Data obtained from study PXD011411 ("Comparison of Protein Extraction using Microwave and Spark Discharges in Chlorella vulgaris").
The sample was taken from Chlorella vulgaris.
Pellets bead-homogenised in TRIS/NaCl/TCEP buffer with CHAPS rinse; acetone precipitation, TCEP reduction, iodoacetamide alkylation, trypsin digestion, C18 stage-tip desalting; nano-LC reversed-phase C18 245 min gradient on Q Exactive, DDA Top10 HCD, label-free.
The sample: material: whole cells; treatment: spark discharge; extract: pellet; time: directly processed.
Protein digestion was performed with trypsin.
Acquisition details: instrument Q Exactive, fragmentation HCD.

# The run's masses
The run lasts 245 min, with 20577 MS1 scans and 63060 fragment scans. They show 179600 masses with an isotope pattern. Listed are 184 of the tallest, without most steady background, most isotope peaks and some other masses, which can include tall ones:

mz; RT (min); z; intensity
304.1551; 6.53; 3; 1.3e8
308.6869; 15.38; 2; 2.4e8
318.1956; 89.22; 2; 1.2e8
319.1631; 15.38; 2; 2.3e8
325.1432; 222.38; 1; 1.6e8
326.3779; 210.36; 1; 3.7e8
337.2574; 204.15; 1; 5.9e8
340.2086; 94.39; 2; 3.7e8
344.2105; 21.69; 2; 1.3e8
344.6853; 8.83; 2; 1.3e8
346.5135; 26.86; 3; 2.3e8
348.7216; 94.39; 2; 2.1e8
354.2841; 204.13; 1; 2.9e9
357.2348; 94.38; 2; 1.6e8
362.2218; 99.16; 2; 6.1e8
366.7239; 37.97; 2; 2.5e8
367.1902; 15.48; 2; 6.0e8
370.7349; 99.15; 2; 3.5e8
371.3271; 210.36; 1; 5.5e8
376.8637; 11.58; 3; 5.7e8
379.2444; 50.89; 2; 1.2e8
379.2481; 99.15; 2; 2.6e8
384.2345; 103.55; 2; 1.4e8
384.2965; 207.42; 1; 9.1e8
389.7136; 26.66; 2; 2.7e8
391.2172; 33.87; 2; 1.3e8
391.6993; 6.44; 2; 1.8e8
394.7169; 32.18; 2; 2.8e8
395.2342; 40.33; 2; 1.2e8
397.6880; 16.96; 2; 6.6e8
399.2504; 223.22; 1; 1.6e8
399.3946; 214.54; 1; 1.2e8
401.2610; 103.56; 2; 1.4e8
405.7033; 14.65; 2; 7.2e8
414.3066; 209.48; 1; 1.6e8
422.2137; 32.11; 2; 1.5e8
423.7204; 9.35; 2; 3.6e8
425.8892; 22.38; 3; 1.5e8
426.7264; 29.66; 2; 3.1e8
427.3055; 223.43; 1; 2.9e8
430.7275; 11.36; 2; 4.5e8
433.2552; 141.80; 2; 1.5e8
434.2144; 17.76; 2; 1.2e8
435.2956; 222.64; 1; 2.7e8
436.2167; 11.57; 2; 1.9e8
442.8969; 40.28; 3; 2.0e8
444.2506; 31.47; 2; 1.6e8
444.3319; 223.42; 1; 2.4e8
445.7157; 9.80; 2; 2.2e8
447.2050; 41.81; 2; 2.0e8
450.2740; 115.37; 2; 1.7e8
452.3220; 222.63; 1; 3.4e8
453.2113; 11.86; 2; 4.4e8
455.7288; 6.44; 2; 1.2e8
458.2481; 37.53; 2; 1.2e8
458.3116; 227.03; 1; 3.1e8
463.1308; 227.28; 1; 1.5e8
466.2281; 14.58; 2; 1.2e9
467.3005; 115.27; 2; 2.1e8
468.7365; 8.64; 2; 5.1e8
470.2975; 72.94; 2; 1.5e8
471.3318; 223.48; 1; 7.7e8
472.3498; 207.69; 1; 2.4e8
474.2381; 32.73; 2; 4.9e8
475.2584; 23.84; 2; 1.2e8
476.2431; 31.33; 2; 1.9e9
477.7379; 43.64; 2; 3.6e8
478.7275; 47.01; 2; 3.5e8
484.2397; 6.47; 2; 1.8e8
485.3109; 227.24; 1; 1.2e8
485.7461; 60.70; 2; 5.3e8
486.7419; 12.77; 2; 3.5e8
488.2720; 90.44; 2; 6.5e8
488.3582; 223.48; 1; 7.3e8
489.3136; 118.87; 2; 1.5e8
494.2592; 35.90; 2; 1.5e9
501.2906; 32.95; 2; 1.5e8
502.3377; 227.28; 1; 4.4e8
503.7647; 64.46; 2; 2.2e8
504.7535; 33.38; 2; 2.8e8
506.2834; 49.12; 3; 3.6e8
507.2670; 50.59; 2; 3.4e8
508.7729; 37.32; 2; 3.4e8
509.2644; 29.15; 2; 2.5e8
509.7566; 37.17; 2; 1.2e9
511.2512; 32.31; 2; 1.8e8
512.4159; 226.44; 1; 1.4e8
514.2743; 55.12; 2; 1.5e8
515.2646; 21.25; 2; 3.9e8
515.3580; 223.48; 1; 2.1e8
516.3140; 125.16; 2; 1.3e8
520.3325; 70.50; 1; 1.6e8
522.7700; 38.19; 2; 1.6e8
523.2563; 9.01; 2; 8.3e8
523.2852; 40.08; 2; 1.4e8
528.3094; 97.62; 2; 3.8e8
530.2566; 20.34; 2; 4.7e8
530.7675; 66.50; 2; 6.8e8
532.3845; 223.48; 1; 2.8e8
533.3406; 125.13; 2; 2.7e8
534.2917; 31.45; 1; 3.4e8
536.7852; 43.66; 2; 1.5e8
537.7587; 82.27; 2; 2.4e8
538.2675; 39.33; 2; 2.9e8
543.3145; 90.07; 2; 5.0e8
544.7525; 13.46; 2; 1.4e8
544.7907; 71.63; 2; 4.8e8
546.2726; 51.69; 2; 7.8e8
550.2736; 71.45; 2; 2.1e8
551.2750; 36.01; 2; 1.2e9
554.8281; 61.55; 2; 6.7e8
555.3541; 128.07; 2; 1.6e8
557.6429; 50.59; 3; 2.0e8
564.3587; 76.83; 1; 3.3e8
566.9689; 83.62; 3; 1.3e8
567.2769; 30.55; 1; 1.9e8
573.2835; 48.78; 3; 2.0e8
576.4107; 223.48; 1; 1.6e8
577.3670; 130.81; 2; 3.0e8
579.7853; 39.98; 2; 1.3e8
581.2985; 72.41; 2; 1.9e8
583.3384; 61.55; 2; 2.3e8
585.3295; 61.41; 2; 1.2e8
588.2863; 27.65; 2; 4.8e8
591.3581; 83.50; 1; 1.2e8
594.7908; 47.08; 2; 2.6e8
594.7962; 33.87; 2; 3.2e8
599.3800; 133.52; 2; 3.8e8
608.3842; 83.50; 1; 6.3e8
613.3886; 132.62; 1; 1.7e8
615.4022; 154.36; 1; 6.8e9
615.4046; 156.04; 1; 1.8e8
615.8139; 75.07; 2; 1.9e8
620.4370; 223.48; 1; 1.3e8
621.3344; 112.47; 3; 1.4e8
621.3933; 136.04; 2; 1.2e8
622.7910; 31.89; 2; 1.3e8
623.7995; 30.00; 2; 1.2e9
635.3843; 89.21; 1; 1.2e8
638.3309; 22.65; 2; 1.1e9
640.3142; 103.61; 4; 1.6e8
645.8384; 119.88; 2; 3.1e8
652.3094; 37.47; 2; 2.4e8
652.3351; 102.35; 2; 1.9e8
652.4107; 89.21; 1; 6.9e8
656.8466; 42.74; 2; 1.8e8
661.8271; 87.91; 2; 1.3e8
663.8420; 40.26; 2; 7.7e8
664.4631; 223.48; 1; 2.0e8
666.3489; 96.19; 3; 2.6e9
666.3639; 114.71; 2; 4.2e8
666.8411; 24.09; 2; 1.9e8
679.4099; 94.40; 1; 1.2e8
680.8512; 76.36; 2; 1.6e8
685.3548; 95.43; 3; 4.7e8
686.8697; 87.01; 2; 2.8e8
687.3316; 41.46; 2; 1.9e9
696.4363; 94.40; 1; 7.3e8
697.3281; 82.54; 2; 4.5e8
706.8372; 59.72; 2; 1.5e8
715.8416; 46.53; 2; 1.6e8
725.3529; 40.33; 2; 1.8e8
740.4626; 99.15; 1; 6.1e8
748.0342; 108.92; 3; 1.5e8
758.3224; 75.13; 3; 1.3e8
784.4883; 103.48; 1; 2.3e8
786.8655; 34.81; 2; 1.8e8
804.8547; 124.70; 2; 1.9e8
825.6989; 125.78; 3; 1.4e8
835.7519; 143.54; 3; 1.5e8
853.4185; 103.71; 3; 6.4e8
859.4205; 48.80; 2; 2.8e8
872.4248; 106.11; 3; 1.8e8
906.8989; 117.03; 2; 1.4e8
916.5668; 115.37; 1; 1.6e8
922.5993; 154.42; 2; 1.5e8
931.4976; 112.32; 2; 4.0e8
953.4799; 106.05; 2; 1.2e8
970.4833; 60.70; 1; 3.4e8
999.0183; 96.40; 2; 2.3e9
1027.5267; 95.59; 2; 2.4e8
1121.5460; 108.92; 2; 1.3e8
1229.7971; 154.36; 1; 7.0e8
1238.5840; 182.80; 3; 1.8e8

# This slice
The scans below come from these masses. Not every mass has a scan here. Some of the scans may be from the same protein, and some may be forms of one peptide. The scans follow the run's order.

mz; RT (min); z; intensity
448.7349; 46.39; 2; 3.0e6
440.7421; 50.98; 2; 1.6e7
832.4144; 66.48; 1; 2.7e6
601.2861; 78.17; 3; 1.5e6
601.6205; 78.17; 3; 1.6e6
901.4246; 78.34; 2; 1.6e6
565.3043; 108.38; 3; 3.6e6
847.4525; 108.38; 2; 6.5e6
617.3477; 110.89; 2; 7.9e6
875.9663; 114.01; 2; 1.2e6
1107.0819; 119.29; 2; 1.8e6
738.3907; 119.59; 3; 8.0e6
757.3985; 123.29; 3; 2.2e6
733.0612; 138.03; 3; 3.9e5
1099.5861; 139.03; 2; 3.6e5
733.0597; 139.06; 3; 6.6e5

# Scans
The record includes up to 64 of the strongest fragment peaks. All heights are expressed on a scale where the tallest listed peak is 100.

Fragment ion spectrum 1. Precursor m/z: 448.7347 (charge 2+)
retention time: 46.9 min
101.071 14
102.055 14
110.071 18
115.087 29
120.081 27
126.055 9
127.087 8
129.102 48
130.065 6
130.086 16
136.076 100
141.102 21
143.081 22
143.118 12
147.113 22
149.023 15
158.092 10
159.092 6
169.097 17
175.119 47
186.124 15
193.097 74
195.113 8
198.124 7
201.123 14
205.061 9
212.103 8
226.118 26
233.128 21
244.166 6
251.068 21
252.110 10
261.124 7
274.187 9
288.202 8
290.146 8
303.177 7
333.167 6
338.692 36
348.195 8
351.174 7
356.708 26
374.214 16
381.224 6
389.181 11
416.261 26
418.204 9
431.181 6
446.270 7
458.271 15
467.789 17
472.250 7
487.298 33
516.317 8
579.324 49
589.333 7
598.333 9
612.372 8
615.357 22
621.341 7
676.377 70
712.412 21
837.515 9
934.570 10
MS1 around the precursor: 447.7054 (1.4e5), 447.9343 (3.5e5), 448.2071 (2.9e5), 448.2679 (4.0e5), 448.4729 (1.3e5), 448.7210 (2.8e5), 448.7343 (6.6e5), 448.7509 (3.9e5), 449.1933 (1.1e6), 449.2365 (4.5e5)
Assigned peaks:
y(1) 175.12
y(2) 288.20
y(3) 416.26
y(4) 579.32
y(5) 676.38
y(5)++ 338.69
y(1)-NH3 158.09
a(2) 193.10
a(3) 290.15
internal PYQ 389.18
imm(Q) 101.07
imm(Y) 136.08
Best hit: GYPYQIR (highly likely)

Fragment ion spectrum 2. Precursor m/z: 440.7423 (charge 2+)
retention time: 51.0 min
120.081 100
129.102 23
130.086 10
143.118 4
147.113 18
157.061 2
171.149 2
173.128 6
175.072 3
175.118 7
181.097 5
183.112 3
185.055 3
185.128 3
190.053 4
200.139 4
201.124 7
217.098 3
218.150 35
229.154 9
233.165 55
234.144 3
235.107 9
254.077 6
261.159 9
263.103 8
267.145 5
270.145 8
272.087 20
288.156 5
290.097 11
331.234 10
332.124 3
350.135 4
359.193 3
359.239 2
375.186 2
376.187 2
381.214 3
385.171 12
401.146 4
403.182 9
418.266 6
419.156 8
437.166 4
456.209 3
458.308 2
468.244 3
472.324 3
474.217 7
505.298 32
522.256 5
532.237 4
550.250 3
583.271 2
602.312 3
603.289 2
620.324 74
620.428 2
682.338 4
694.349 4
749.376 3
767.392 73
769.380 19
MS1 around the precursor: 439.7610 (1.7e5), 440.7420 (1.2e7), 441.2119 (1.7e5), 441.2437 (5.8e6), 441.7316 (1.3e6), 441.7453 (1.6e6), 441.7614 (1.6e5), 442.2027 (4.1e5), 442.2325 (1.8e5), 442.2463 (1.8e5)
Assigned peaks:
y(1) 147.11
y(2) 218.15
y(3) 331.23
y(4) 418.27
y(5) 505.30
y(6) 620.32
y(7) 767.39
b(2) 261.16
b(3) 376.19
b(5) 550.25
y(1)-H2O 129.10
y(1)-NH3 130.09
y(2)-H2O 200.14
y(2)-NH3 201.12
y(6)-H2O 602.31
y(7)-H2O 749.38
b(5)-H2O 532.24
a(2) 233.17
a(5) 522.26
internal SS-H2O 157.06
internal SS 175.07
internal LA 185.13
internal FD-CO 235.11
internal FD 263.10
internal SSL-H2O 270.15
internal DSS-H2O 272.09
internal SSL 288.16
internal DSS 290.10
internal FDS-H2O 332.12
internal FDS 350.14
internal SSLA 359.19
internal DSSL 403.18
internal FDSS 437.17
imm(F) 120.08
Best hit: IFDSSLAK (almost certain)

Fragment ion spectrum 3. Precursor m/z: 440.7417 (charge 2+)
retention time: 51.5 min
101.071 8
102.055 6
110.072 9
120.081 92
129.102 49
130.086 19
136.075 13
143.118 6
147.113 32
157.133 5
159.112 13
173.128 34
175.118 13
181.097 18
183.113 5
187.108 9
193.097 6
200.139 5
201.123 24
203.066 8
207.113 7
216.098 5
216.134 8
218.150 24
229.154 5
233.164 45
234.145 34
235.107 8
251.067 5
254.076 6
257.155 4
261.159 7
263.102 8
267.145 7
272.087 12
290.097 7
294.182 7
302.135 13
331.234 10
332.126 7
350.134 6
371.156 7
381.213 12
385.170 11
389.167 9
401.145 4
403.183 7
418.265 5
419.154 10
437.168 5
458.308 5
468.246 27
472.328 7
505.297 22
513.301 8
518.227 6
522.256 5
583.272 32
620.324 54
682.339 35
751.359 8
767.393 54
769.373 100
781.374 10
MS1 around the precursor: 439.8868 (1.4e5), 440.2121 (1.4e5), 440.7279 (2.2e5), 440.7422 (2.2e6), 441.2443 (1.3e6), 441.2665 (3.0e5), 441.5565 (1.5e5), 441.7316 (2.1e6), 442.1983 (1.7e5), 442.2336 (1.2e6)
The same precursor as scan 2. Recurring here: scan 2's b(2), y(1), y(2), y(3), y(4), y(5), y(6) and y(7).
Assigned peaks:
y(1) 147.11
y(2) 218.15
y(3) 331.23
y(4) 418.27
y(5) 505.30
y(6) 620.32
y(7) 767.39
b(2) 261.16
y(1)-H2O 129.10
y(1)-NH3 130.09
y(2)-H2O 200.14
y(2)-NH3 201.12
a(2) 233.16
internal DSS-H2O 272.09
internal DSS 290.10
internal FDS-H2O 332.13
internal FDS 350.13
internal DSSL 403.18
internal FDSS 437.17
imm(F) 120.08
Best hit: IFDSSLAK (almost certain)

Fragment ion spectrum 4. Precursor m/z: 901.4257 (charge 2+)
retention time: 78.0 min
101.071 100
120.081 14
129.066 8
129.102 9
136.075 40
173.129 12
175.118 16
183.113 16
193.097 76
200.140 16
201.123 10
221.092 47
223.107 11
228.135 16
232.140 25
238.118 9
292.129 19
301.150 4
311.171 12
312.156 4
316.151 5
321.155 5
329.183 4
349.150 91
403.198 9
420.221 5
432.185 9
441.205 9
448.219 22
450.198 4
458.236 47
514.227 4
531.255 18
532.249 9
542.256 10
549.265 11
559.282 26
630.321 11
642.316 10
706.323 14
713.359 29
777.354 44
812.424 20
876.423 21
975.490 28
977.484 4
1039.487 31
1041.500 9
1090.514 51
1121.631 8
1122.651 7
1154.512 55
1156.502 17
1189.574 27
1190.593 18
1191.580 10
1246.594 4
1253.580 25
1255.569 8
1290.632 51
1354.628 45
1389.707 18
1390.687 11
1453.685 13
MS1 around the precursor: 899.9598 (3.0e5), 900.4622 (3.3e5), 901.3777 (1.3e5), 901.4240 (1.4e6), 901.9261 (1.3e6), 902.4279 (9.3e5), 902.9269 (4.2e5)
Assigned peaks:
y(1) 175.12
y(2) 232.14
y(4) 458.24
y(5) 559.28
y(6) 706.32
y(7) 777.35
y(8) 876.42
y(9) 1039.49
y(10) 1154.51
y(11) 1253.58
y(12) 1354.63
y(13) 1453.69
b(2) 221.09
b(3) 349.15
b(4) 448.22
b(5) 549.27
y(4)-NH3 441.21
y(5)-NH3 542.26
y(6)-CH4SO 642.32
y(7)-CH4SO 713.36
y(8)-CH4SO 812.42
y(9)-CH4SO 975.49
y(10)-CH4SO 1090.51
y(11)-CH4SO 1189.57
y(12)-CH4SO 1290.63
b(5)-H2O 531.26
b(6)-H2O 630.32
a(2) 193.10
a(3) 321.16
a(4) 420.22
internal VT-CO 173.13
internal VT-H2O 183.11
internal QV-CO 200.14
internal VT 201.12
internal QV 228.14
internal YQ 292.13
internal QVT-H2O 311.17
internal TVD 316.15
internal QVT 329.18
imm(Q) 101.07
imm(Y) 136.08
Best hit: GYQVTVDYVAM[+15.9949]TPEGR (almost certain)

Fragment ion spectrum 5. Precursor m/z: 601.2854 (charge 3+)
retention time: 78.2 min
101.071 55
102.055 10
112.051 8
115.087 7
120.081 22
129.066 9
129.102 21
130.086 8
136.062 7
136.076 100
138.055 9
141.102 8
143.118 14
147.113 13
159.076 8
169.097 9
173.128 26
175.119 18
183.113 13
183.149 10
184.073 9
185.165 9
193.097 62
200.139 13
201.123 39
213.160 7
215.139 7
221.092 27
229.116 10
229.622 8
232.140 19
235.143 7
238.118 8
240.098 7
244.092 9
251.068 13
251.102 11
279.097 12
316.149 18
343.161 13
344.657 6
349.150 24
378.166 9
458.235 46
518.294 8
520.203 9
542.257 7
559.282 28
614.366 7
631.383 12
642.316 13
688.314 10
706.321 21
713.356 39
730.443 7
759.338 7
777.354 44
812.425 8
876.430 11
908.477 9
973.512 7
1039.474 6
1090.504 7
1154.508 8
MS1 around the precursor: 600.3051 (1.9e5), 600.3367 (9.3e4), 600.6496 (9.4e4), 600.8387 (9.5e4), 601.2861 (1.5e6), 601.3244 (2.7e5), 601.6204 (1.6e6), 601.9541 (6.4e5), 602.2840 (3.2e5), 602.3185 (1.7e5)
Same neutral mass as scan 4, in a different charge state and at about the same time. Recurring here: that scan's y(2), y(4), y(5), y(6), y(7), y(8), y(9) and y(10).
Assigned peaks:
y(1) 175.12
y(2) 232.14
y(4) 458.24
y(4)++ 229.62
y(5) 559.28
y(6) 706.32
y(7) 777.35
y(8) 876.43
y(9) 1039.47
y(10) 1154.51
b(2) 221.09
b(3) 349.15
y(5)-NH3 542.26
y(6)-CH4SO 642.32
y(6)-H2O 688.31
y(6)-H2O++ 344.66
y(7)-CH4SO 713.36
y(7)-H2O 759.34
y(8)-CH4SO 812.43
a(2) 193.10
internal VT-CO 173.13
internal VT-H2O 183.11
internal VT 201.12
internal DY-CO 251.10
internal DY 279.10
internal TVD 316.15
internal VDY 378.17
imm(Q) 101.07
imm(E) 102.06
imm(Y) 136.08
Best hit: GYQVTVDYVAM[+15.9949]TPEGR (almost certain)

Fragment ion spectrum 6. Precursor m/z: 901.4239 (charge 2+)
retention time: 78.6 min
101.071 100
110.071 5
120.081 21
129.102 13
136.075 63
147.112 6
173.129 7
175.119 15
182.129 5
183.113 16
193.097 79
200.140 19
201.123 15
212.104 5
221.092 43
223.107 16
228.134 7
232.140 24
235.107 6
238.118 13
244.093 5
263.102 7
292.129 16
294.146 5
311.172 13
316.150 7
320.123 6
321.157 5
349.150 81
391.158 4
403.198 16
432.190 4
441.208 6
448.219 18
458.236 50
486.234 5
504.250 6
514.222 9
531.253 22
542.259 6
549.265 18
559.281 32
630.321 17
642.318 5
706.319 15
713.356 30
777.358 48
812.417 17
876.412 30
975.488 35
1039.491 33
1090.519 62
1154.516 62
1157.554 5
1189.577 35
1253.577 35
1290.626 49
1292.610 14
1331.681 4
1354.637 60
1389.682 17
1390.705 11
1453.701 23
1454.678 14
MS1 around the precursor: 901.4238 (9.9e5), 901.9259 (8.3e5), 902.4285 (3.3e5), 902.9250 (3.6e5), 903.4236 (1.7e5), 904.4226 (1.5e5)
Same neutral mass as scan 5, at another charge and at about the same time. The peaks in common include scan 5's y(1), y(2), y(4), y(5), y(6), y(7), y(9) and y(10).
Assigned peaks:
y(1) 175.12
y(2) 232.14
y(4) 458.24
y(5) 559.28
y(6) 706.32
y(7) 777.36
y(9) 1039.49
y(10) 1154.52
y(11) 1253.58
y(12) 1354.64
y(13) 1453.70
b(2) 221.09
b(3) 349.15
b(4) 448.22
b(5) 549.27
y(4)-NH3 441.21
y(5)-NH3 542.26
y(6)-CH4SO 642.32
y(7)-CH4SO 713.36
y(9)-CH4SO 975.49
y(10)-CH4SO 1090.52
y(11)-CH4SO 1189.58
y(12)-CH4SO 1290.63
b(5)-H2O 531.25
b(6)-H2O 630.32
a(2) 193.10
a(3) 321.16
internal VT-CO 173.13
internal VT-H2O 183.11
internal QV-CO 200.14
internal VT 201.12
internal QV 228.13
internal YQ 292.13
internal TVD 316.15
imm(Q) 101.07
imm(Y) 136.08
Best hit: GYQVTVDYVAM[+15.9949]TPEGR (almost certain)

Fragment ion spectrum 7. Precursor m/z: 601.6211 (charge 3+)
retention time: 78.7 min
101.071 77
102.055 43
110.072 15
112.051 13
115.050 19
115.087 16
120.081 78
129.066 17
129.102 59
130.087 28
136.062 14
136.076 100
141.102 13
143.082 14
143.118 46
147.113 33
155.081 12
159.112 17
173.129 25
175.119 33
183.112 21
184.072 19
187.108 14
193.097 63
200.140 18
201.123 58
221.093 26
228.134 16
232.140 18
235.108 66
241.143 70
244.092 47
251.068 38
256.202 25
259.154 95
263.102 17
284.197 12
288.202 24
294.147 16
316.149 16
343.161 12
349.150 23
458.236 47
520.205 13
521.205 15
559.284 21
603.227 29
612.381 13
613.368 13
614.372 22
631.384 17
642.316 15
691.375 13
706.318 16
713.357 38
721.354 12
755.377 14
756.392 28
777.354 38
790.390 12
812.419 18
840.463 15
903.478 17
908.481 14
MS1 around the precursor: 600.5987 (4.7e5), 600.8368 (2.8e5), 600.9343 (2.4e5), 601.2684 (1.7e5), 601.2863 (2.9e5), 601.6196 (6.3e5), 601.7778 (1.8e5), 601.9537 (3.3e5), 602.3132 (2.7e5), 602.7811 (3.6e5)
Assigned peaks:
y(1) 175.12
y(2) 232.14
y(4) 458.24
y(5) 559.28
y(6) 706.32
y(7) 777.35
b(2) 221.09
b(3) 349.15
y(6)-CH4SO 642.32
y(7)-CH4SO 713.36
a(2) 193.10
internal TVD 316.15
imm(Q) 101.07
imm(E) 102.06
imm(Y) 136.08
Best hit: GYQVTVDYVAM[+15.9949]TPEGR at M+1 (almost certain)

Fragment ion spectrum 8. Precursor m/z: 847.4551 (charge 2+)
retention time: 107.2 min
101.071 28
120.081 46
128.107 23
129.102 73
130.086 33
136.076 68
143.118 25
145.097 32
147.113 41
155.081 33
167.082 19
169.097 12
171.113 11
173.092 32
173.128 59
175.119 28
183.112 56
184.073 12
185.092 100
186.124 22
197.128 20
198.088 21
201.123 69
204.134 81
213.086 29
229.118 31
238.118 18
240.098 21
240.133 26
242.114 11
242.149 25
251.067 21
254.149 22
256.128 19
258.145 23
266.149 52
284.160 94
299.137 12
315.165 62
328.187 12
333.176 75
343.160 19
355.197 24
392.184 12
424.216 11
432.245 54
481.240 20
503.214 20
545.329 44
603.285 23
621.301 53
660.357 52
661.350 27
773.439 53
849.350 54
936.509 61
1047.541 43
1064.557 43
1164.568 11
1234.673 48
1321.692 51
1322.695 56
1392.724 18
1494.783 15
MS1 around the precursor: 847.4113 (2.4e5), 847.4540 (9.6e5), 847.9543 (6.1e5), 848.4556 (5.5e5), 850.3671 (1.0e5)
Assigned peaks:
y(1) 147.11
y(2) 204.13
y(3) 333.18
y(4) 432.25
y(5) 545.33
y(6) 660.36
y(7) 773.44
y(8) 936.51
y(9) 1064.56
y(11) 1234.67
y(12) 1321.69
y(12)++ 661.35
y(13) 1392.72
b(2) 201.12
y(1)-H2O 129.10
y(1)-NH3 130.09
y(2)-H2O 186.12
y(3)-H2O 315.17
y(9)-NH3 1047.54
b(2)-H2O 183.11
b(3)-H2O 284.16
b(4)-H2O 355.20
a(2) 173.13
internal GL-CO 143.12
internal TA-CO 145.10
internal TA-H2O 155.08
internal GL 171.11
internal TA 173.09
internal ID 229.12
internal SGL-H2O 240.13
internal LQ 242.15
internal SGL 258.15
internal DLV 328.19
internal YID 392.18
imm(Q) 101.07
imm(Y) 136.08
y(12) M+1 1322.70
Best hit: VTTASGLQYIDLVEGK (almost certain)

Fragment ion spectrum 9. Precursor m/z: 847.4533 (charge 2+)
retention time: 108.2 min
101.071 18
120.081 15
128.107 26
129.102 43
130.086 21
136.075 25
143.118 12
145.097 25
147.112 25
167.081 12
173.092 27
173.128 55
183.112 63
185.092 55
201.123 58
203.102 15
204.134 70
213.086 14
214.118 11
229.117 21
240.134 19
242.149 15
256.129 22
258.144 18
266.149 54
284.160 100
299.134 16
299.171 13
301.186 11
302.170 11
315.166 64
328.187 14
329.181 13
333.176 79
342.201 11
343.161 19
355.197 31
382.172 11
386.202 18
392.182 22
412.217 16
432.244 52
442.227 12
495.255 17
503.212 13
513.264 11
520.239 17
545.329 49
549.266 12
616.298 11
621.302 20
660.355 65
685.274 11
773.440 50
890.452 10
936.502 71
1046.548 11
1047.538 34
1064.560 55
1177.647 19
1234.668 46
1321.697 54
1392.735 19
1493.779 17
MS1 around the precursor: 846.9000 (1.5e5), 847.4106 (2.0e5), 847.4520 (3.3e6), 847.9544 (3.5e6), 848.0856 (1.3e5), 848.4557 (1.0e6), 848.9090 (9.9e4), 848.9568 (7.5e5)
Same precursor as scan 8. Recurring here: that scan's y(5), y(6), y(7), y(8), y(9), y(11), y(12) and y(13).
Assigned peaks:
y(1) 147.11
y(2) 204.13
y(3) 333.18
y(4) 432.24
y(5) 545.33
y(6) 660.36
y(7) 773.44
y(8) 936.50
y(9) 1064.56
y(10) 1177.65
y(11) 1234.67
y(12) 1321.70
y(13) 1392.74
y(14) 1493.78
b(2) 201.12
b(3) 302.17
y(1)-H2O 129.10
y(1)-NH3 130.09
y(3)-H2O 315.17
y(9)-H2O 1046.55
y(9)-NH3 1047.54
b(2)-H2O 183.11
b(3)-H2O 284.16
b(4)-H2O 355.20
b(5)-H2O 442.23
a(2) 173.13
internal TA-CO 145.10
internal TA 173.09
internal TT-H2O 185.09
internal TT 203.10
internal ID 229.12
internal SGL-H2O 240.13
internal LQ 242.15
internal SGL 258.14
internal GLQ 299.17
internal DLV 328.19
internal ASGL 329.18
internal IDL 342.20
internal SGLQ 386.20
internal YID 392.18
internal QYID 520.24
imm(Q) 101.07
imm(Y) 136.08
Best hit: VTTASGLQYIDLVEGK (almost certain)

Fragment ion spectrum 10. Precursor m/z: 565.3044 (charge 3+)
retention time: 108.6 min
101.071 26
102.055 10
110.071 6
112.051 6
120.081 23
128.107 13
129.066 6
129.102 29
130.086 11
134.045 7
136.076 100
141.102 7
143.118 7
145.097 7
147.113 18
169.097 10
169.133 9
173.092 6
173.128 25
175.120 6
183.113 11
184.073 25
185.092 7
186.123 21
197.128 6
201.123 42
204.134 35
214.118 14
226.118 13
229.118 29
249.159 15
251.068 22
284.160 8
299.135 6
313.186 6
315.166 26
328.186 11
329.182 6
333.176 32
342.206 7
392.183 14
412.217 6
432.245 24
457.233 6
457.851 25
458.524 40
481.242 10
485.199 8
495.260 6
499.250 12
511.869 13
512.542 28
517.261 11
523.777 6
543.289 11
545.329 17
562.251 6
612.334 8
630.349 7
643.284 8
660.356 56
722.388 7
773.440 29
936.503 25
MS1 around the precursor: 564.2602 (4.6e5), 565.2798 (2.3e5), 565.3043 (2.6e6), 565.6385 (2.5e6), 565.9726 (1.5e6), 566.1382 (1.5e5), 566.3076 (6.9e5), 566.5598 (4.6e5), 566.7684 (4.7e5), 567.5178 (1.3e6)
The same neutral mass as scan 9, in a different charge state and at about the same time. Shared peaks include scan 9's y(1), y(2), y(3), y(4), y(5), y(6), y(7) and y(8).
Assigned peaks:
y(1) 147.11
y(2) 204.13
y(3) 333.18
y(4) 432.25
y(5) 545.33
y(6) 660.36
y(7) 773.44
y(8) 936.50
b(2) 201.12
b(6) 517.26
b(7) 630.35
y(1)-H2O 129.10
y(1)-NH3 130.09
y(2)-H2O 186.12
y(3)-H2O 315.17
y(9)-H2O++ 523.78
b(2)-H2O 183.11
b(3)-H2O 284.16
b(6)-H2O 499.25
b(7)-H2O 612.33
a(2) 173.13
internal TA-CO 145.10
internal TA 173.09
internal ID 229.12
internal DLV 328.19
internal ASGL 329.18
internal YID 392.18
imm(Q) 101.07
imm(E) 102.06
imm(Y) 136.08
Best hit: VTTASGLQYIDLVEGK (almost certain)

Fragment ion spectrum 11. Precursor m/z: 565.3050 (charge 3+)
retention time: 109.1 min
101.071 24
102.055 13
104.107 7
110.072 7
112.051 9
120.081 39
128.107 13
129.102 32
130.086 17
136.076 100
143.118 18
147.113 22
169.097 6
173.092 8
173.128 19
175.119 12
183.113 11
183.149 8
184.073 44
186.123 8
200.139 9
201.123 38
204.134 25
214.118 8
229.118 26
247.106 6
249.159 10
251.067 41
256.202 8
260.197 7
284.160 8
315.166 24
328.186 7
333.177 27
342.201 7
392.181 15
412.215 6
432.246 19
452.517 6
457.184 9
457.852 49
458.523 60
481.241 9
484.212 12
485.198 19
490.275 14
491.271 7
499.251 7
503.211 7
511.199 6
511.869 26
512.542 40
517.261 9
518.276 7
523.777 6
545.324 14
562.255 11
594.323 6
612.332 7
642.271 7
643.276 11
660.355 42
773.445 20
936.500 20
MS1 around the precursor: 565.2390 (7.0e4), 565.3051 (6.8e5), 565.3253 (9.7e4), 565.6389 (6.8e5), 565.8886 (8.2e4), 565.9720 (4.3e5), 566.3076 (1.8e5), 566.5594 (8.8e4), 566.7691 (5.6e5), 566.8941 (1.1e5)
The same neutral mass as scan 9, in a different charge state. Recurring here: scan 9's y(1), y(2), y(3), y(4), y(5), y(6), y(7) and y(8).
Assigned peaks:
y(1) 147.11
y(2) 204.13
y(3) 333.18
y(4) 432.25
y(5) 545.32
y(6) 660.36
y(7) 773.45
y(8) 936.50
b(2) 201.12
b(6) 517.26
y(1)-H2O 129.10
y(1)-NH3 130.09
y(2)-H2O 186.12
y(3)-H2O 315.17
y(9)-H2O++ 523.78
b(2)-H2O 183.11
b(3)-H2O 284.16
b(6)-H2O 499.25
b(7)-H2O 612.33
a(2) 173.13
internal DLV 328.19
internal IDL 342.20
internal YID 392.18
imm(Q) 101.07
imm(E) 102.06
imm(Y) 136.08
Best hit: VTTASGLQYIDLVEGK (almost certain)

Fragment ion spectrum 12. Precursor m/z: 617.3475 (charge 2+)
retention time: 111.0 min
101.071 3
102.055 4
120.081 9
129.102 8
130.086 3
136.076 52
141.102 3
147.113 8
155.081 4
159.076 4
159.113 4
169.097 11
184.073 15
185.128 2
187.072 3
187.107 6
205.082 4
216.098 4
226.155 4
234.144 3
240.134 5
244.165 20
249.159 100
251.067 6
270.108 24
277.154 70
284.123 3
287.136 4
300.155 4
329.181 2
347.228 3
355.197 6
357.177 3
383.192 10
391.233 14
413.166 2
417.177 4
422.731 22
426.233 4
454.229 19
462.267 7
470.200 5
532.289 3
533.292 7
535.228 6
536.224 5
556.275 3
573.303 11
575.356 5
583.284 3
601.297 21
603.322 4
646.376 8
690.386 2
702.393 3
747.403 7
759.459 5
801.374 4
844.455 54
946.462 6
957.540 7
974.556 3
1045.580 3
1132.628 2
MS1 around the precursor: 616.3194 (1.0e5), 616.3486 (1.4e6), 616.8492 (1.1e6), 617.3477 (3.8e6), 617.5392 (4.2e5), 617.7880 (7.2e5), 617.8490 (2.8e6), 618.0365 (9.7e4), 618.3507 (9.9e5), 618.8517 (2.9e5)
Assigned peaks:
y(1) 147.11
y(2) 244.17
y(3) 391.23
y(4) 462.27
y(5) 575.36
y(6) 690.39
y(7) 747.40
y(8) 844.46
y(8)++ 422.73
y(9) 957.54
b(2) 277.15
y(1)-H2O 129.10
y(1)-NH3 130.09
y(2)-H2O 226.16
a(2) 249.16
internal PG 155.08
internal LA 185.13
internal PGD 270.11
internal DLA 300.16
internal GDLA 357.18
internal IPGD 383.19
internal PGDLA 454.23
internal PGDLAF 601.30
imm(F) 120.08
imm(Y) 136.08
Best hit: LYIPGDLAFPK (almost certain)

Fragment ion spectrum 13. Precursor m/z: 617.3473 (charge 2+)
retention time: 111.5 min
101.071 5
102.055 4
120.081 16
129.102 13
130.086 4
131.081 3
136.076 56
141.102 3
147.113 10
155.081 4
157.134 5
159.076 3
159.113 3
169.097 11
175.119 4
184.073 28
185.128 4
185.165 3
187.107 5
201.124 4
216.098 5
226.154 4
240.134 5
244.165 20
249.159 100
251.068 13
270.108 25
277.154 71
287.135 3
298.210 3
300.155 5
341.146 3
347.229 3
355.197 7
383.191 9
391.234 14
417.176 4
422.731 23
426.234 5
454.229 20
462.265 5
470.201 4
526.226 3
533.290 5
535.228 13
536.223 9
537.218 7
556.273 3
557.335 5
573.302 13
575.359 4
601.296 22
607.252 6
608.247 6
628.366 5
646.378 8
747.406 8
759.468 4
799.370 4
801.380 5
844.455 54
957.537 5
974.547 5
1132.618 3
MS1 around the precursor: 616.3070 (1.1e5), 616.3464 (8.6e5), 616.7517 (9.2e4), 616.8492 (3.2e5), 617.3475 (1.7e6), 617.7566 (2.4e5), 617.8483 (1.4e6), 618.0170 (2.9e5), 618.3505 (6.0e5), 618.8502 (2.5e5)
The same precursor as scan 12. Recurring here: that scan's y(1), y(2), y(3), y(5), y(7), y(8), y(8)++ and y(9).
Assigned peaks:
y(1) 147.11
y(2) 244.17
y(3) 391.23
y(5) 575.36
y(7) 747.41
y(8) 844.46
y(8)++ 422.73
y(9) 957.54
b(2) 277.15
y(1)-H2O 129.10
y(1)-NH3 130.09
y(2)-H2O 226.15
a(2) 249.16
internal PG 155.08
internal LA-CO 157.13
internal LA 185.13
internal PGD 270.11
internal DLA 300.16
internal IPGD 383.19
internal PGDLA 454.23
internal PGDLAF 601.30
imm(F) 120.08
imm(Y) 136.08
Best hit: LYIPGDLAFPK (almost certain)

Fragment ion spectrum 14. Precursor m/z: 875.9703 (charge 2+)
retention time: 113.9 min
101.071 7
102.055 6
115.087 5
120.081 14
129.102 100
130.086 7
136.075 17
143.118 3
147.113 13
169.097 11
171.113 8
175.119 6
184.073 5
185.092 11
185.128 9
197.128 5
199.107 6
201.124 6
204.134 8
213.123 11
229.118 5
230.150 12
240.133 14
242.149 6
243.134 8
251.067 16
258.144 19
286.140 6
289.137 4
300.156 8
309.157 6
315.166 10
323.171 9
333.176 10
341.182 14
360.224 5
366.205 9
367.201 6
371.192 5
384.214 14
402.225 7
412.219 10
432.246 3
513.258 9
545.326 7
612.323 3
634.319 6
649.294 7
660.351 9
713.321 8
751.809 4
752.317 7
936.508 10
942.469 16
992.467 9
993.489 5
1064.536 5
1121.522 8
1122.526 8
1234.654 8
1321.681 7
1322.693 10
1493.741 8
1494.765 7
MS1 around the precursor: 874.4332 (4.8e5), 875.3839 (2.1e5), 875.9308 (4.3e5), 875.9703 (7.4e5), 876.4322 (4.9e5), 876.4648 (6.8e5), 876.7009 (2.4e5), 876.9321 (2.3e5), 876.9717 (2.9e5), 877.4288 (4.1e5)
Assigned peaks:
y(1) 147.11
y(2) 204.13
y(3) 333.18
y(4) 432.25
y(5) 545.33
y(6) 660.35
y(8) 936.51
y(11) 1234.65
y(12) 1321.68
b(2) 258.14
y(1)-NH3 130.09
y(3)-H2O 315.17
b(2)-H2O 240.13
b(3)-H2O 341.18
b(4)-H2O 412.22
a(1) 129.10
a(2) 230.15
internal GL-CO 143.12
internal GL 171.11
internal ID-CO 201.12
internal ID 229.12
internal LQ 242.15
internal VEG 286.14
imm(Q) 101.07
imm(E) 102.06
imm(Y) 136.08
y(12) M+1 1322.69
Best hit: [+57.0215]-VTTASGLQYIDLVEGK (less likely)

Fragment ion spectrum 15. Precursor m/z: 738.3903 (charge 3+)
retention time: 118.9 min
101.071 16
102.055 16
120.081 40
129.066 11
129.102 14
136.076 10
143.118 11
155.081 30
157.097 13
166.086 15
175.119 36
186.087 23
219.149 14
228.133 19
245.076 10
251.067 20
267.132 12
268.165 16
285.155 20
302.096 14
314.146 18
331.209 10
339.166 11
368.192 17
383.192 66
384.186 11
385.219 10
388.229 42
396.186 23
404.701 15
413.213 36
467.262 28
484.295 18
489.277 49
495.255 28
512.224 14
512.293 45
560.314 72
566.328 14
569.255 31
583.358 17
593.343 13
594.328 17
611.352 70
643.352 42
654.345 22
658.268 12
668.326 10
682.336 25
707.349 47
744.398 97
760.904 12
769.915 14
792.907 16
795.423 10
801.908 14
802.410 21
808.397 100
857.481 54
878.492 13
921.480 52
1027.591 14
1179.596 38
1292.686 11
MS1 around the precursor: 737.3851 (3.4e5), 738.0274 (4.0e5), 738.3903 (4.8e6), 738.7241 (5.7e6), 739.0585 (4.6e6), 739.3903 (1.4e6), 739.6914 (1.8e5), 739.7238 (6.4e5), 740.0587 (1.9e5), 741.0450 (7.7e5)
Assigned peaks:
y(1) 175.12
y(3) 331.21
y(4) 388.23
y(5) 489.28
y(6) 560.31
y(7) 707.35
y(8) 808.40
y(8)++ 404.70
y(9) 921.48
y(13)++ 668.33
y(16)++ 801.91
b(2) 157.10
b(3) 228.13
b(4) 285.16
b(5) 413.21
b(7) 611.35
b(13) 1179.60
b(14) 1292.69
y(7)-CH4SO 643.35
y(8)-CH4SO 744.40
y(9)-CH4SO 857.48
y(11)-CH4SO 1027.59
y(16)-CH4SO++ 769.92
y(16)-H2O++ 792.91
b(5)-NH3 396.19
b(6)-NH3 495.26
b(7)-H2O 593.34
b(7)-NH3 594.33
a(2) 129.10
a(5) 385.22
a(7) 583.36
internal GA 129.07
internal PG 155.08
internal GQ 186.09
internal DE 245.08
internal PGL 268.17
internal DEG 302.10
internal GAGQ 314.15
internal PGLD 383.19
internal PGLDEG 569.26
imm(Q) 101.07
imm(E) 102.06
y(16)++ M+1 802.41
Best hit: VGAGQVVPGLDEGLLTM[+15.9949]ATGGVR (almost certain)

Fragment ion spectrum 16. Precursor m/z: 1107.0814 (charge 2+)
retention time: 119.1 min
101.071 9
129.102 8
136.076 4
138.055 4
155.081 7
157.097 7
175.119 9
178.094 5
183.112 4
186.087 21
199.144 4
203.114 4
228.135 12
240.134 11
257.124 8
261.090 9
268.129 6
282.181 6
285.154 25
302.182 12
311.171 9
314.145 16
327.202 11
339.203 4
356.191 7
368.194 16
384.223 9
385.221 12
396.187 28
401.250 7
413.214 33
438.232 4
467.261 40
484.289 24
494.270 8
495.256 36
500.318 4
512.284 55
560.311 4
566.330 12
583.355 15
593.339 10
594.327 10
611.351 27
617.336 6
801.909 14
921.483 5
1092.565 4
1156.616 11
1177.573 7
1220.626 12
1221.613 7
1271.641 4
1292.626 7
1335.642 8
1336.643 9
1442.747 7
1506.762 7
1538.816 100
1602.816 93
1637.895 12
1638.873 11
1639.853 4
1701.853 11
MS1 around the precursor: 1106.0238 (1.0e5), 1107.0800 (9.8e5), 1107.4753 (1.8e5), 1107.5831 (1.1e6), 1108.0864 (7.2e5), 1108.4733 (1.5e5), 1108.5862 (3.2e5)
The same neutral mass as scan 15, at another charge and at about the same time. Shared peaks include scan 15's b(3), b(4), b(5), b(7), y(1), y(6), y(9) and y(16)++.
Assigned peaks:
y(1) 175.12
y(6) 560.31
y(9) 921.48
y(12) 1220.63
y(13) 1335.64
y(16) 1602.82
y(16)++ 801.91
b(2) 157.10
b(3) 228.14
b(4) 285.15
b(5) 413.21
b(6) 512.28
b(7) 611.35
y(16)-CH4SO 1538.82
y(17)-CH4SO 1637.90
b(5)-NH3 396.19
b(6)-H2O 494.27
b(6)-NH3 495.26
b(7)-H2O 593.34
b(7)-NH3 594.33
a(2) 129.10
a(5) 385.22
a(6) 484.29
a(7) 583.36
internal PG 155.08
internal GQ 186.09
internal VV 199.14
internal AGQ 257.12
internal GAGQ 314.15
internal QVV 327.20
internal AGQV 356.19
internal GQVV 384.22
imm(Q) 101.07
y(13) M+1 1336.64
Best hit: VGAGQVVPGLDEGLLTM[+15.9949]ATGGVR (almost certain)

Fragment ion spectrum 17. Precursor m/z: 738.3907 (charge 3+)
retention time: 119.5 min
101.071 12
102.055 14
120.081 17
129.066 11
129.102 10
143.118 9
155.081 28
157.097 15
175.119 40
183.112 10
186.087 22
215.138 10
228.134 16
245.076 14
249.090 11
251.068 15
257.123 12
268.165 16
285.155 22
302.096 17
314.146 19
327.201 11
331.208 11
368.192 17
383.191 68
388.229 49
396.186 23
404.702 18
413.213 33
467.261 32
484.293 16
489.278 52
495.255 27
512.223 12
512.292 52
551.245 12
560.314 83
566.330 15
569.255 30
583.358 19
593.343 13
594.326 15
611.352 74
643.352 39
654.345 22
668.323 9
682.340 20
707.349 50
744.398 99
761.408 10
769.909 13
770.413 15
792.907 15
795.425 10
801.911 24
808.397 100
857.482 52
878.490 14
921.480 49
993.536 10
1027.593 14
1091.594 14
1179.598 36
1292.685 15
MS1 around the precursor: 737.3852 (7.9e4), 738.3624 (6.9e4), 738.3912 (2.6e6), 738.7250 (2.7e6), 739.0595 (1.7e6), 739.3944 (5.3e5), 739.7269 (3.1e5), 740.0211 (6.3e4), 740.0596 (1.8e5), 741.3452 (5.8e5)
Same precursor as scan 15. Shared peaks include scan 15's y(4), y(5), y(6), y(7), y(8), y(8)++, y(9) and y(16)++.
Assigned peaks:
y(1) 175.12
y(3) 331.21
y(4) 388.23
y(5) 489.28
y(6) 560.31
y(7) 707.35
y(8) 808.40
y(8)++ 404.70
y(9) 921.48
y(11) 1091.59
y(16)++ 801.91
b(2) 157.10
b(3) 228.13
b(4) 285.16
b(5) 413.21
b(7) 611.35
b(11) 993.54
b(13) 1179.60
b(14) 1292.69
y(7)-CH4SO 643.35
y(8)-CH4SO 744.40
y(9)-CH4SO 857.48
y(11)-CH4SO 1027.59
y(16)-CH4SO++ 769.91
y(16)-H2O++ 792.91
b(5)-NH3 396.19
b(6)-NH3 495.26
b(7)-H2O 593.34
b(7)-NH3 594.33
a(2) 129.10
a(7) 583.36
internal GA 129.07
internal PG 155.08
internal GQ 186.09
internal LT 215.14
internal DE 245.08
internal TM[+15.9949] 249.09
internal AGQ 257.12
internal PGL 268.17
internal DEG 302.10
internal GAGQ 314.15
internal QVV 327.20
internal PGLD 383.19
internal PGLDEG 569.26
imm(Q) 101.07
imm(E) 102.06
y(16)-CH4SO++ M+1 770.41
Best hit: VGAGQVVPGLDEGLLTM[+15.9949]ATGGVR (almost certain)

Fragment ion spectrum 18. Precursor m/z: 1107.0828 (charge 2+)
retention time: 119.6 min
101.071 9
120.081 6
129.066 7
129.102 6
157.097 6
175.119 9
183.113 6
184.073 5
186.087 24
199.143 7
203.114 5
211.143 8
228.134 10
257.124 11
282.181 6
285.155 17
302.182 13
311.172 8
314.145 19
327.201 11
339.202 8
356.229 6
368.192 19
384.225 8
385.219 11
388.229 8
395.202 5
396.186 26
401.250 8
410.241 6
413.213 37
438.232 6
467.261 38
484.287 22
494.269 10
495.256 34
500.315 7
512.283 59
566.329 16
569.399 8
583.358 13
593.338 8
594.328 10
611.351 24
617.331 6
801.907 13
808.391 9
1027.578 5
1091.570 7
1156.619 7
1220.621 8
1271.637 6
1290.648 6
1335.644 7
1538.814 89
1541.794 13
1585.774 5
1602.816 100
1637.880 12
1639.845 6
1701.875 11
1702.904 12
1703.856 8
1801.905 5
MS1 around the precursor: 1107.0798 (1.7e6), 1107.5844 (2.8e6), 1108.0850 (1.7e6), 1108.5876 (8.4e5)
Same neutral mass as scan 17, at another charge and at about the same time. The peaks in common include that scan's b(4), b(5), b(7), y(1), y(4), y(8), y(11) and y(16)++.
Assigned peaks:
y(1) 175.12
y(4) 388.23
y(8) 808.39
y(11) 1091.57
y(12) 1220.62
y(13) 1335.64
y(16) 1602.82
y(16)++ 801.91
y(17) 1701.88
b(2) 157.10
b(3) 228.13
b(4) 285.16
b(5) 413.21
b(6) 512.28
b(7) 611.35
y(16)-CH4SO 1538.81
y(16)-NH3 1585.77
y(17)-CH4SO 1637.88
b(5)-H2O 395.20
b(5)-NH3 396.19
b(6)-H2O 494.27
b(6)-NH3 495.26
b(7)-H2O 593.34
b(7)-NH3 594.33
a(2) 129.10
a(5) 385.22
a(6) 484.29
a(7) 583.36
internal GA 129.07
internal GQ 186.09
internal VV 199.14
internal AGQ 257.12
internal GAGQ 314.15
internal QVV 327.20
internal GQVV 384.23
imm(Q) 101.07
Best hit: VGAGQVVPGLDEGLLTM[+15.9949]ATGGVR (almost certain)

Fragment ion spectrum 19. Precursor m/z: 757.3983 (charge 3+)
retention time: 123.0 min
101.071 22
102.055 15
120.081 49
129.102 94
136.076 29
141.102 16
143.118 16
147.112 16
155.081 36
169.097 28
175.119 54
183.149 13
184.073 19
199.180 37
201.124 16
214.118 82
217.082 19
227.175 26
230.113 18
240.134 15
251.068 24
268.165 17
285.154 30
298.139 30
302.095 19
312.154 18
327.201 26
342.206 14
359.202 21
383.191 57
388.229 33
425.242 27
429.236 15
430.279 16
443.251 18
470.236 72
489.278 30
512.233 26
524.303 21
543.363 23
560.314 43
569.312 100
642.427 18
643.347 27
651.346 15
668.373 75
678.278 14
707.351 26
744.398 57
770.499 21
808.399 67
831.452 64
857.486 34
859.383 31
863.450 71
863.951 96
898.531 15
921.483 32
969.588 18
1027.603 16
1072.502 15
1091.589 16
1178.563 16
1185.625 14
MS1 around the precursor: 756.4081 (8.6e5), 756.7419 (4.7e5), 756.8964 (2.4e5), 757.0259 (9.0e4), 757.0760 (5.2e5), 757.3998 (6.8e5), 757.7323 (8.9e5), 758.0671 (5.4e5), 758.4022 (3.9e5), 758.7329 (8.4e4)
Against scan 18, this peptide measures about 57.02 Da heavier. Recurring here: scan 18's y(1), y(4), y(8) and y(11). Shifted by that mass: that scan's b(2) to 214.12, b(3) to 285.15, b(5) to 470.24, b(7) to 668.37.
Assigned peaks:
y(1) 175.12
y(4) 388.23
y(5) 489.28
y(6) 560.31
y(7) 707.35
y(8) 808.40
y(9) 921.48
y(11) 1091.59
b(2) 214.12
b(3) 285.15
b(5) 470.24
b(7) 668.37
y(8)-CH4SO 744.40
y(9)-CH4SO 857.49
b(7)-NH3 651.35
a(1) 129.10
internal ATG 230.11
internal PGL 268.17
internal QVV 327.20
internal PGLD 383.19
internal PGLDE 512.23
imm(Q) 101.07
imm(E) 102.06
Best hit: [+57.0215]-VGAGQVVPGLDEGLLTM[+15.9949]ATGGVR (more likely than not)

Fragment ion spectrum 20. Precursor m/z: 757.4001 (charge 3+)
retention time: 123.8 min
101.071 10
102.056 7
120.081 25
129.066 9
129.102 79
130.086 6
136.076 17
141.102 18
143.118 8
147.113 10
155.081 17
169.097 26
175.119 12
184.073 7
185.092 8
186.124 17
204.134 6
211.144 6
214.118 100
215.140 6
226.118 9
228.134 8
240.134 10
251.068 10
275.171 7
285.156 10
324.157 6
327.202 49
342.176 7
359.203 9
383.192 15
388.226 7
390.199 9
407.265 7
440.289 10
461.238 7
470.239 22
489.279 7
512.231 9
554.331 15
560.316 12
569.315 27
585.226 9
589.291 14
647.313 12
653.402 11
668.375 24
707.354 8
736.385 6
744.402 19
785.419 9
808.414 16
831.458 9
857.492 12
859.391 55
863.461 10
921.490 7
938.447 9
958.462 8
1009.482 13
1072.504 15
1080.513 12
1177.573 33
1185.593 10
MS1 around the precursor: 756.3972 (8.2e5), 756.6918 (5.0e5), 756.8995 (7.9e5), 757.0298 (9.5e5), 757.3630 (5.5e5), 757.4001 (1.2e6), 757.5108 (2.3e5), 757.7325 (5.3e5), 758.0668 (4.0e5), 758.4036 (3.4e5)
Against scan 18, this peptide measures about 57.03 Da heavier. The peaks in common include scan 18's y(1) and y(4). Shifted by that mass: that scan's b(2) to 214.12, b(3) to 285.16, b(4) to 342.18, b(5) to 470.24, b(6) to 569.32.
Assigned peaks:
y(1) 175.12
y(4) 388.23
y(5) 489.28
y(6) 560.32
y(7) 707.35
y(9) 921.49
y(9)++ 461.24
b(2) 214.12
b(3) 285.16
b(4) 342.18
b(5) 470.24
b(6) 569.32
b(7) 668.38
y(8)-CH4SO 744.40
a(1) 129.10
a(2) 186.12
internal QVV 327.20
internal PGLD 383.19
imm(Q) 101.07
imm(E) 102.06
Best hit: [+57.0215]-VGAGQVVPGLDEGLLTM[+15.9949]ATGGVR (more likely than not)

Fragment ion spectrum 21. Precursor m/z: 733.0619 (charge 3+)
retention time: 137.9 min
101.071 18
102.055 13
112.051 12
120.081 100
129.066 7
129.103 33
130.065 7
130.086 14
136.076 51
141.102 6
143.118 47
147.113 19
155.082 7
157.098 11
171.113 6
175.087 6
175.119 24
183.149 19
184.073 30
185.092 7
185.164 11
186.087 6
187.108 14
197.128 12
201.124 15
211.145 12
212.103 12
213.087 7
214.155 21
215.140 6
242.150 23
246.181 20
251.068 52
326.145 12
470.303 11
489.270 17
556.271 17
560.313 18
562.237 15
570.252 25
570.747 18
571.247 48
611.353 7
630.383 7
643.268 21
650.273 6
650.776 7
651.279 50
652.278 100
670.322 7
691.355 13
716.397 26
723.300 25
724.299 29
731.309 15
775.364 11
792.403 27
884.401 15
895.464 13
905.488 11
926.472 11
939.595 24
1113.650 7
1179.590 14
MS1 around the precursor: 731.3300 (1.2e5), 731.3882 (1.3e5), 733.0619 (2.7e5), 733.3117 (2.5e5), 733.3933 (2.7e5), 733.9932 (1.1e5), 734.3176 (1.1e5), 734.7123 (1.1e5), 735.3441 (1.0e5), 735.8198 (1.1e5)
Against scan 16, the neutral mass is about 15.98 Da lighter. The peaks in common include that scan's b(2), b(7), y(1) and y(6). Shifted by that mass: that scan's y(9) to 905.49.
Assigned peaks:
y(1) 175.12
y(5) 489.27
y(6) 560.31
y(7) 691.36
y(8) 792.40
y(9) 905.49
b(2) 157.10
b(7) 611.35
b(13) 1179.59
y(8)-NH3 775.36
a(2) 129.10
imm(Q) 101.07
imm(E) 102.06
Best hit: VGAGQVVPGLDEGLLTMATGGVR (highly likely)

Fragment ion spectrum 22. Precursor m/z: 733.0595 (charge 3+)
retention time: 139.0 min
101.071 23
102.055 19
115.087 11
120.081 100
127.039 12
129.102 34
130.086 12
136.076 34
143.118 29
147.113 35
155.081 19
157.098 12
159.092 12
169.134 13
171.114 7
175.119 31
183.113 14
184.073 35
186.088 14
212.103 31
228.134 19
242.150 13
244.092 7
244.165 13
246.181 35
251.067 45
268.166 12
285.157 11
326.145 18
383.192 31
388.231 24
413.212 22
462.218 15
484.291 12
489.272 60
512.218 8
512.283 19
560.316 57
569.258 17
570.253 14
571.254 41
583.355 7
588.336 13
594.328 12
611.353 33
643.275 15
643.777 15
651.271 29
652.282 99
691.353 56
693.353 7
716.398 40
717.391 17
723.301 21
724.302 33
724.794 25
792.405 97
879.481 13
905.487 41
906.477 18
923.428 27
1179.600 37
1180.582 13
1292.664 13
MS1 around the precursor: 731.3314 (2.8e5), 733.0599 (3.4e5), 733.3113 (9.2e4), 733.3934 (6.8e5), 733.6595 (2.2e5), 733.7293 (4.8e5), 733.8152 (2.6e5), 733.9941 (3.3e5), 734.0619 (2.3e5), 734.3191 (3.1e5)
Same precursor as scan 21. Shared peaks include scan 21's b(7), b(13), y(1), y(5), y(6), y(7), y(8) and y(9).
Assigned peaks:
y(1) 175.12
y(4) 388.23
y(5) 489.27
y(6) 560.32
y(7) 691.35
y(8) 792.41
y(9) 905.49
b(2) 157.10
b(3) 228.13
b(4) 285.16
b(5) 413.21
b(6) 512.28
b(7) 611.35
b(13) 1179.60
b(7)-NH3 594.33
a(2) 129.10
a(6) 484.29
a(7) 583.36
internal GAG 186.09
internal PGL 268.17
internal PGLD 383.19
internal PGLDEG 569.26
imm(Q) 101.07
imm(E) 102.06
Best hit: VGAGQVVPGLDEGLLTMATGGVR (almost certain)

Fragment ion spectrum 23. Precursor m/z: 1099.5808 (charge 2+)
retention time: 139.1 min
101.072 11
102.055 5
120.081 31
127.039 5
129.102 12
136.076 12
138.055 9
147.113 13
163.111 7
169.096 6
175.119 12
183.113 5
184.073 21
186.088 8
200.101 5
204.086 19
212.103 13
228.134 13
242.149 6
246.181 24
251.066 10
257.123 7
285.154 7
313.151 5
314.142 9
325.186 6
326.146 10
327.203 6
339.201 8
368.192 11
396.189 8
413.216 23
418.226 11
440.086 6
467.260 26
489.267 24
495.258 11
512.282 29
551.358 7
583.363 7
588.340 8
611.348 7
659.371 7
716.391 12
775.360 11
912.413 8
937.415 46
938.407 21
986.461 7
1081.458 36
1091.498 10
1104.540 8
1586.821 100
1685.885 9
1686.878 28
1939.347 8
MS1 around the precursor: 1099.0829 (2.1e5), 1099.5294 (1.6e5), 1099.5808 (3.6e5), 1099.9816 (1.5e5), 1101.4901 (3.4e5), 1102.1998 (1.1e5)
Assigned peaks:
y(1) 175.12
y(16) 1586.82
y(17) 1685.89
b(3) 228.13
b(4) 285.15
b(5) 413.22
b(6) 512.28
b(7) 611.35
b(5)-NH3 396.19
b(6)-NH3 495.26
a(2) 129.10
internal GAG 186.09
internal AGQ 257.12
internal QVV 327.20
imm(Q) 101.07
imm(E) 102.06
y(17) M+1 1686.88
Best hit: VGAGQVVPGLDEGLLTMATGGVR at M+1 (highly likely)

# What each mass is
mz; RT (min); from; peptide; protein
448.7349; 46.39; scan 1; GYPYQIR; peptidylprolyl isomerase (A0A9D4YZL8)
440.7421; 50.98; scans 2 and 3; IFDSSLAK; peptidylprolyl isomerase (A0A9D4YZL8)
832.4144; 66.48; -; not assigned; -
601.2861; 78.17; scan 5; GYQVTVDYVAM[+15.9949]TPEGR; peptidylprolyl isomerase (A0A9D4YZL8)
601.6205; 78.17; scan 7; GYQVTVDYVAM[+15.9949]TPEGR at M+1; peptidylprolyl isomerase (A0A9D4YZL8)
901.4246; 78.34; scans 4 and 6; GYQVTVDYVAM[+15.9949]TPEGR; peptidylprolyl isomerase (A0A9D4YZL8)
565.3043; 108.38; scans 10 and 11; VTTASGLQYIDLVEGK; peptidylprolyl isomerase (A0A9D4YZL8)
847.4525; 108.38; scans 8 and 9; VTTASGLQYIDLVEGK; peptidylprolyl isomerase (A0A9D4YZL8)
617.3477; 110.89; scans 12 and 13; LYIPGDLAFPK; peptidylprolyl isomerase (A0A9D4YZL8)
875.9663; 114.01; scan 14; [+57.0215]-VTTASGLQYIDLVEGK (only a guess); peptidylprolyl isomerase (A0A9D4YZL8), if the peptide is right
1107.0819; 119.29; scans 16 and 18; VGAGQVVPGLDEGLLTM[+15.9949]ATGGVR; peptidylprolyl isomerase (A0A9D4YZL8)
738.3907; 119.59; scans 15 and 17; VGAGQVVPGLDEGLLTM[+15.9949]ATGGVR; peptidylprolyl isomerase (A0A9D4YZL8)
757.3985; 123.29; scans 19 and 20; [+57.0215]-VGAGQVVPGLDEGLLTM[+15.9949]ATGGVR (uncertain); peptidylprolyl isomerase (A0A9D4YZL8), if the peptide is right
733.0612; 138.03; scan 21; VGAGQVVPGLDEGLLTMATGGVR; peptidylprolyl isomerase (A0A9D4YZL8)
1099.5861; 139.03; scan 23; VGAGQVVPGLDEGLLTMATGGVR at M+1; peptidylprolyl isomerase (A0A9D4YZL8)
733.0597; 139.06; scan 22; VGAGQVVPGLDEGLLTMATGGVR; peptidylprolyl isomerase (A0A9D4YZL8)

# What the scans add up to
- Scans 1, 2, 3, 4, 5, 6, 7, 8, 9, 10, 11, 12, 13, 15, 16, 17, 18, 21, 22 and 23: 6 peptides of peptidylprolyl isomerase (D9Q98_002957, A0A9D4YZL8). These scans cover residues 90-105, 112-165 and 167-177 of its 214 residues. Scans 14, 19 and 20 may belong here too.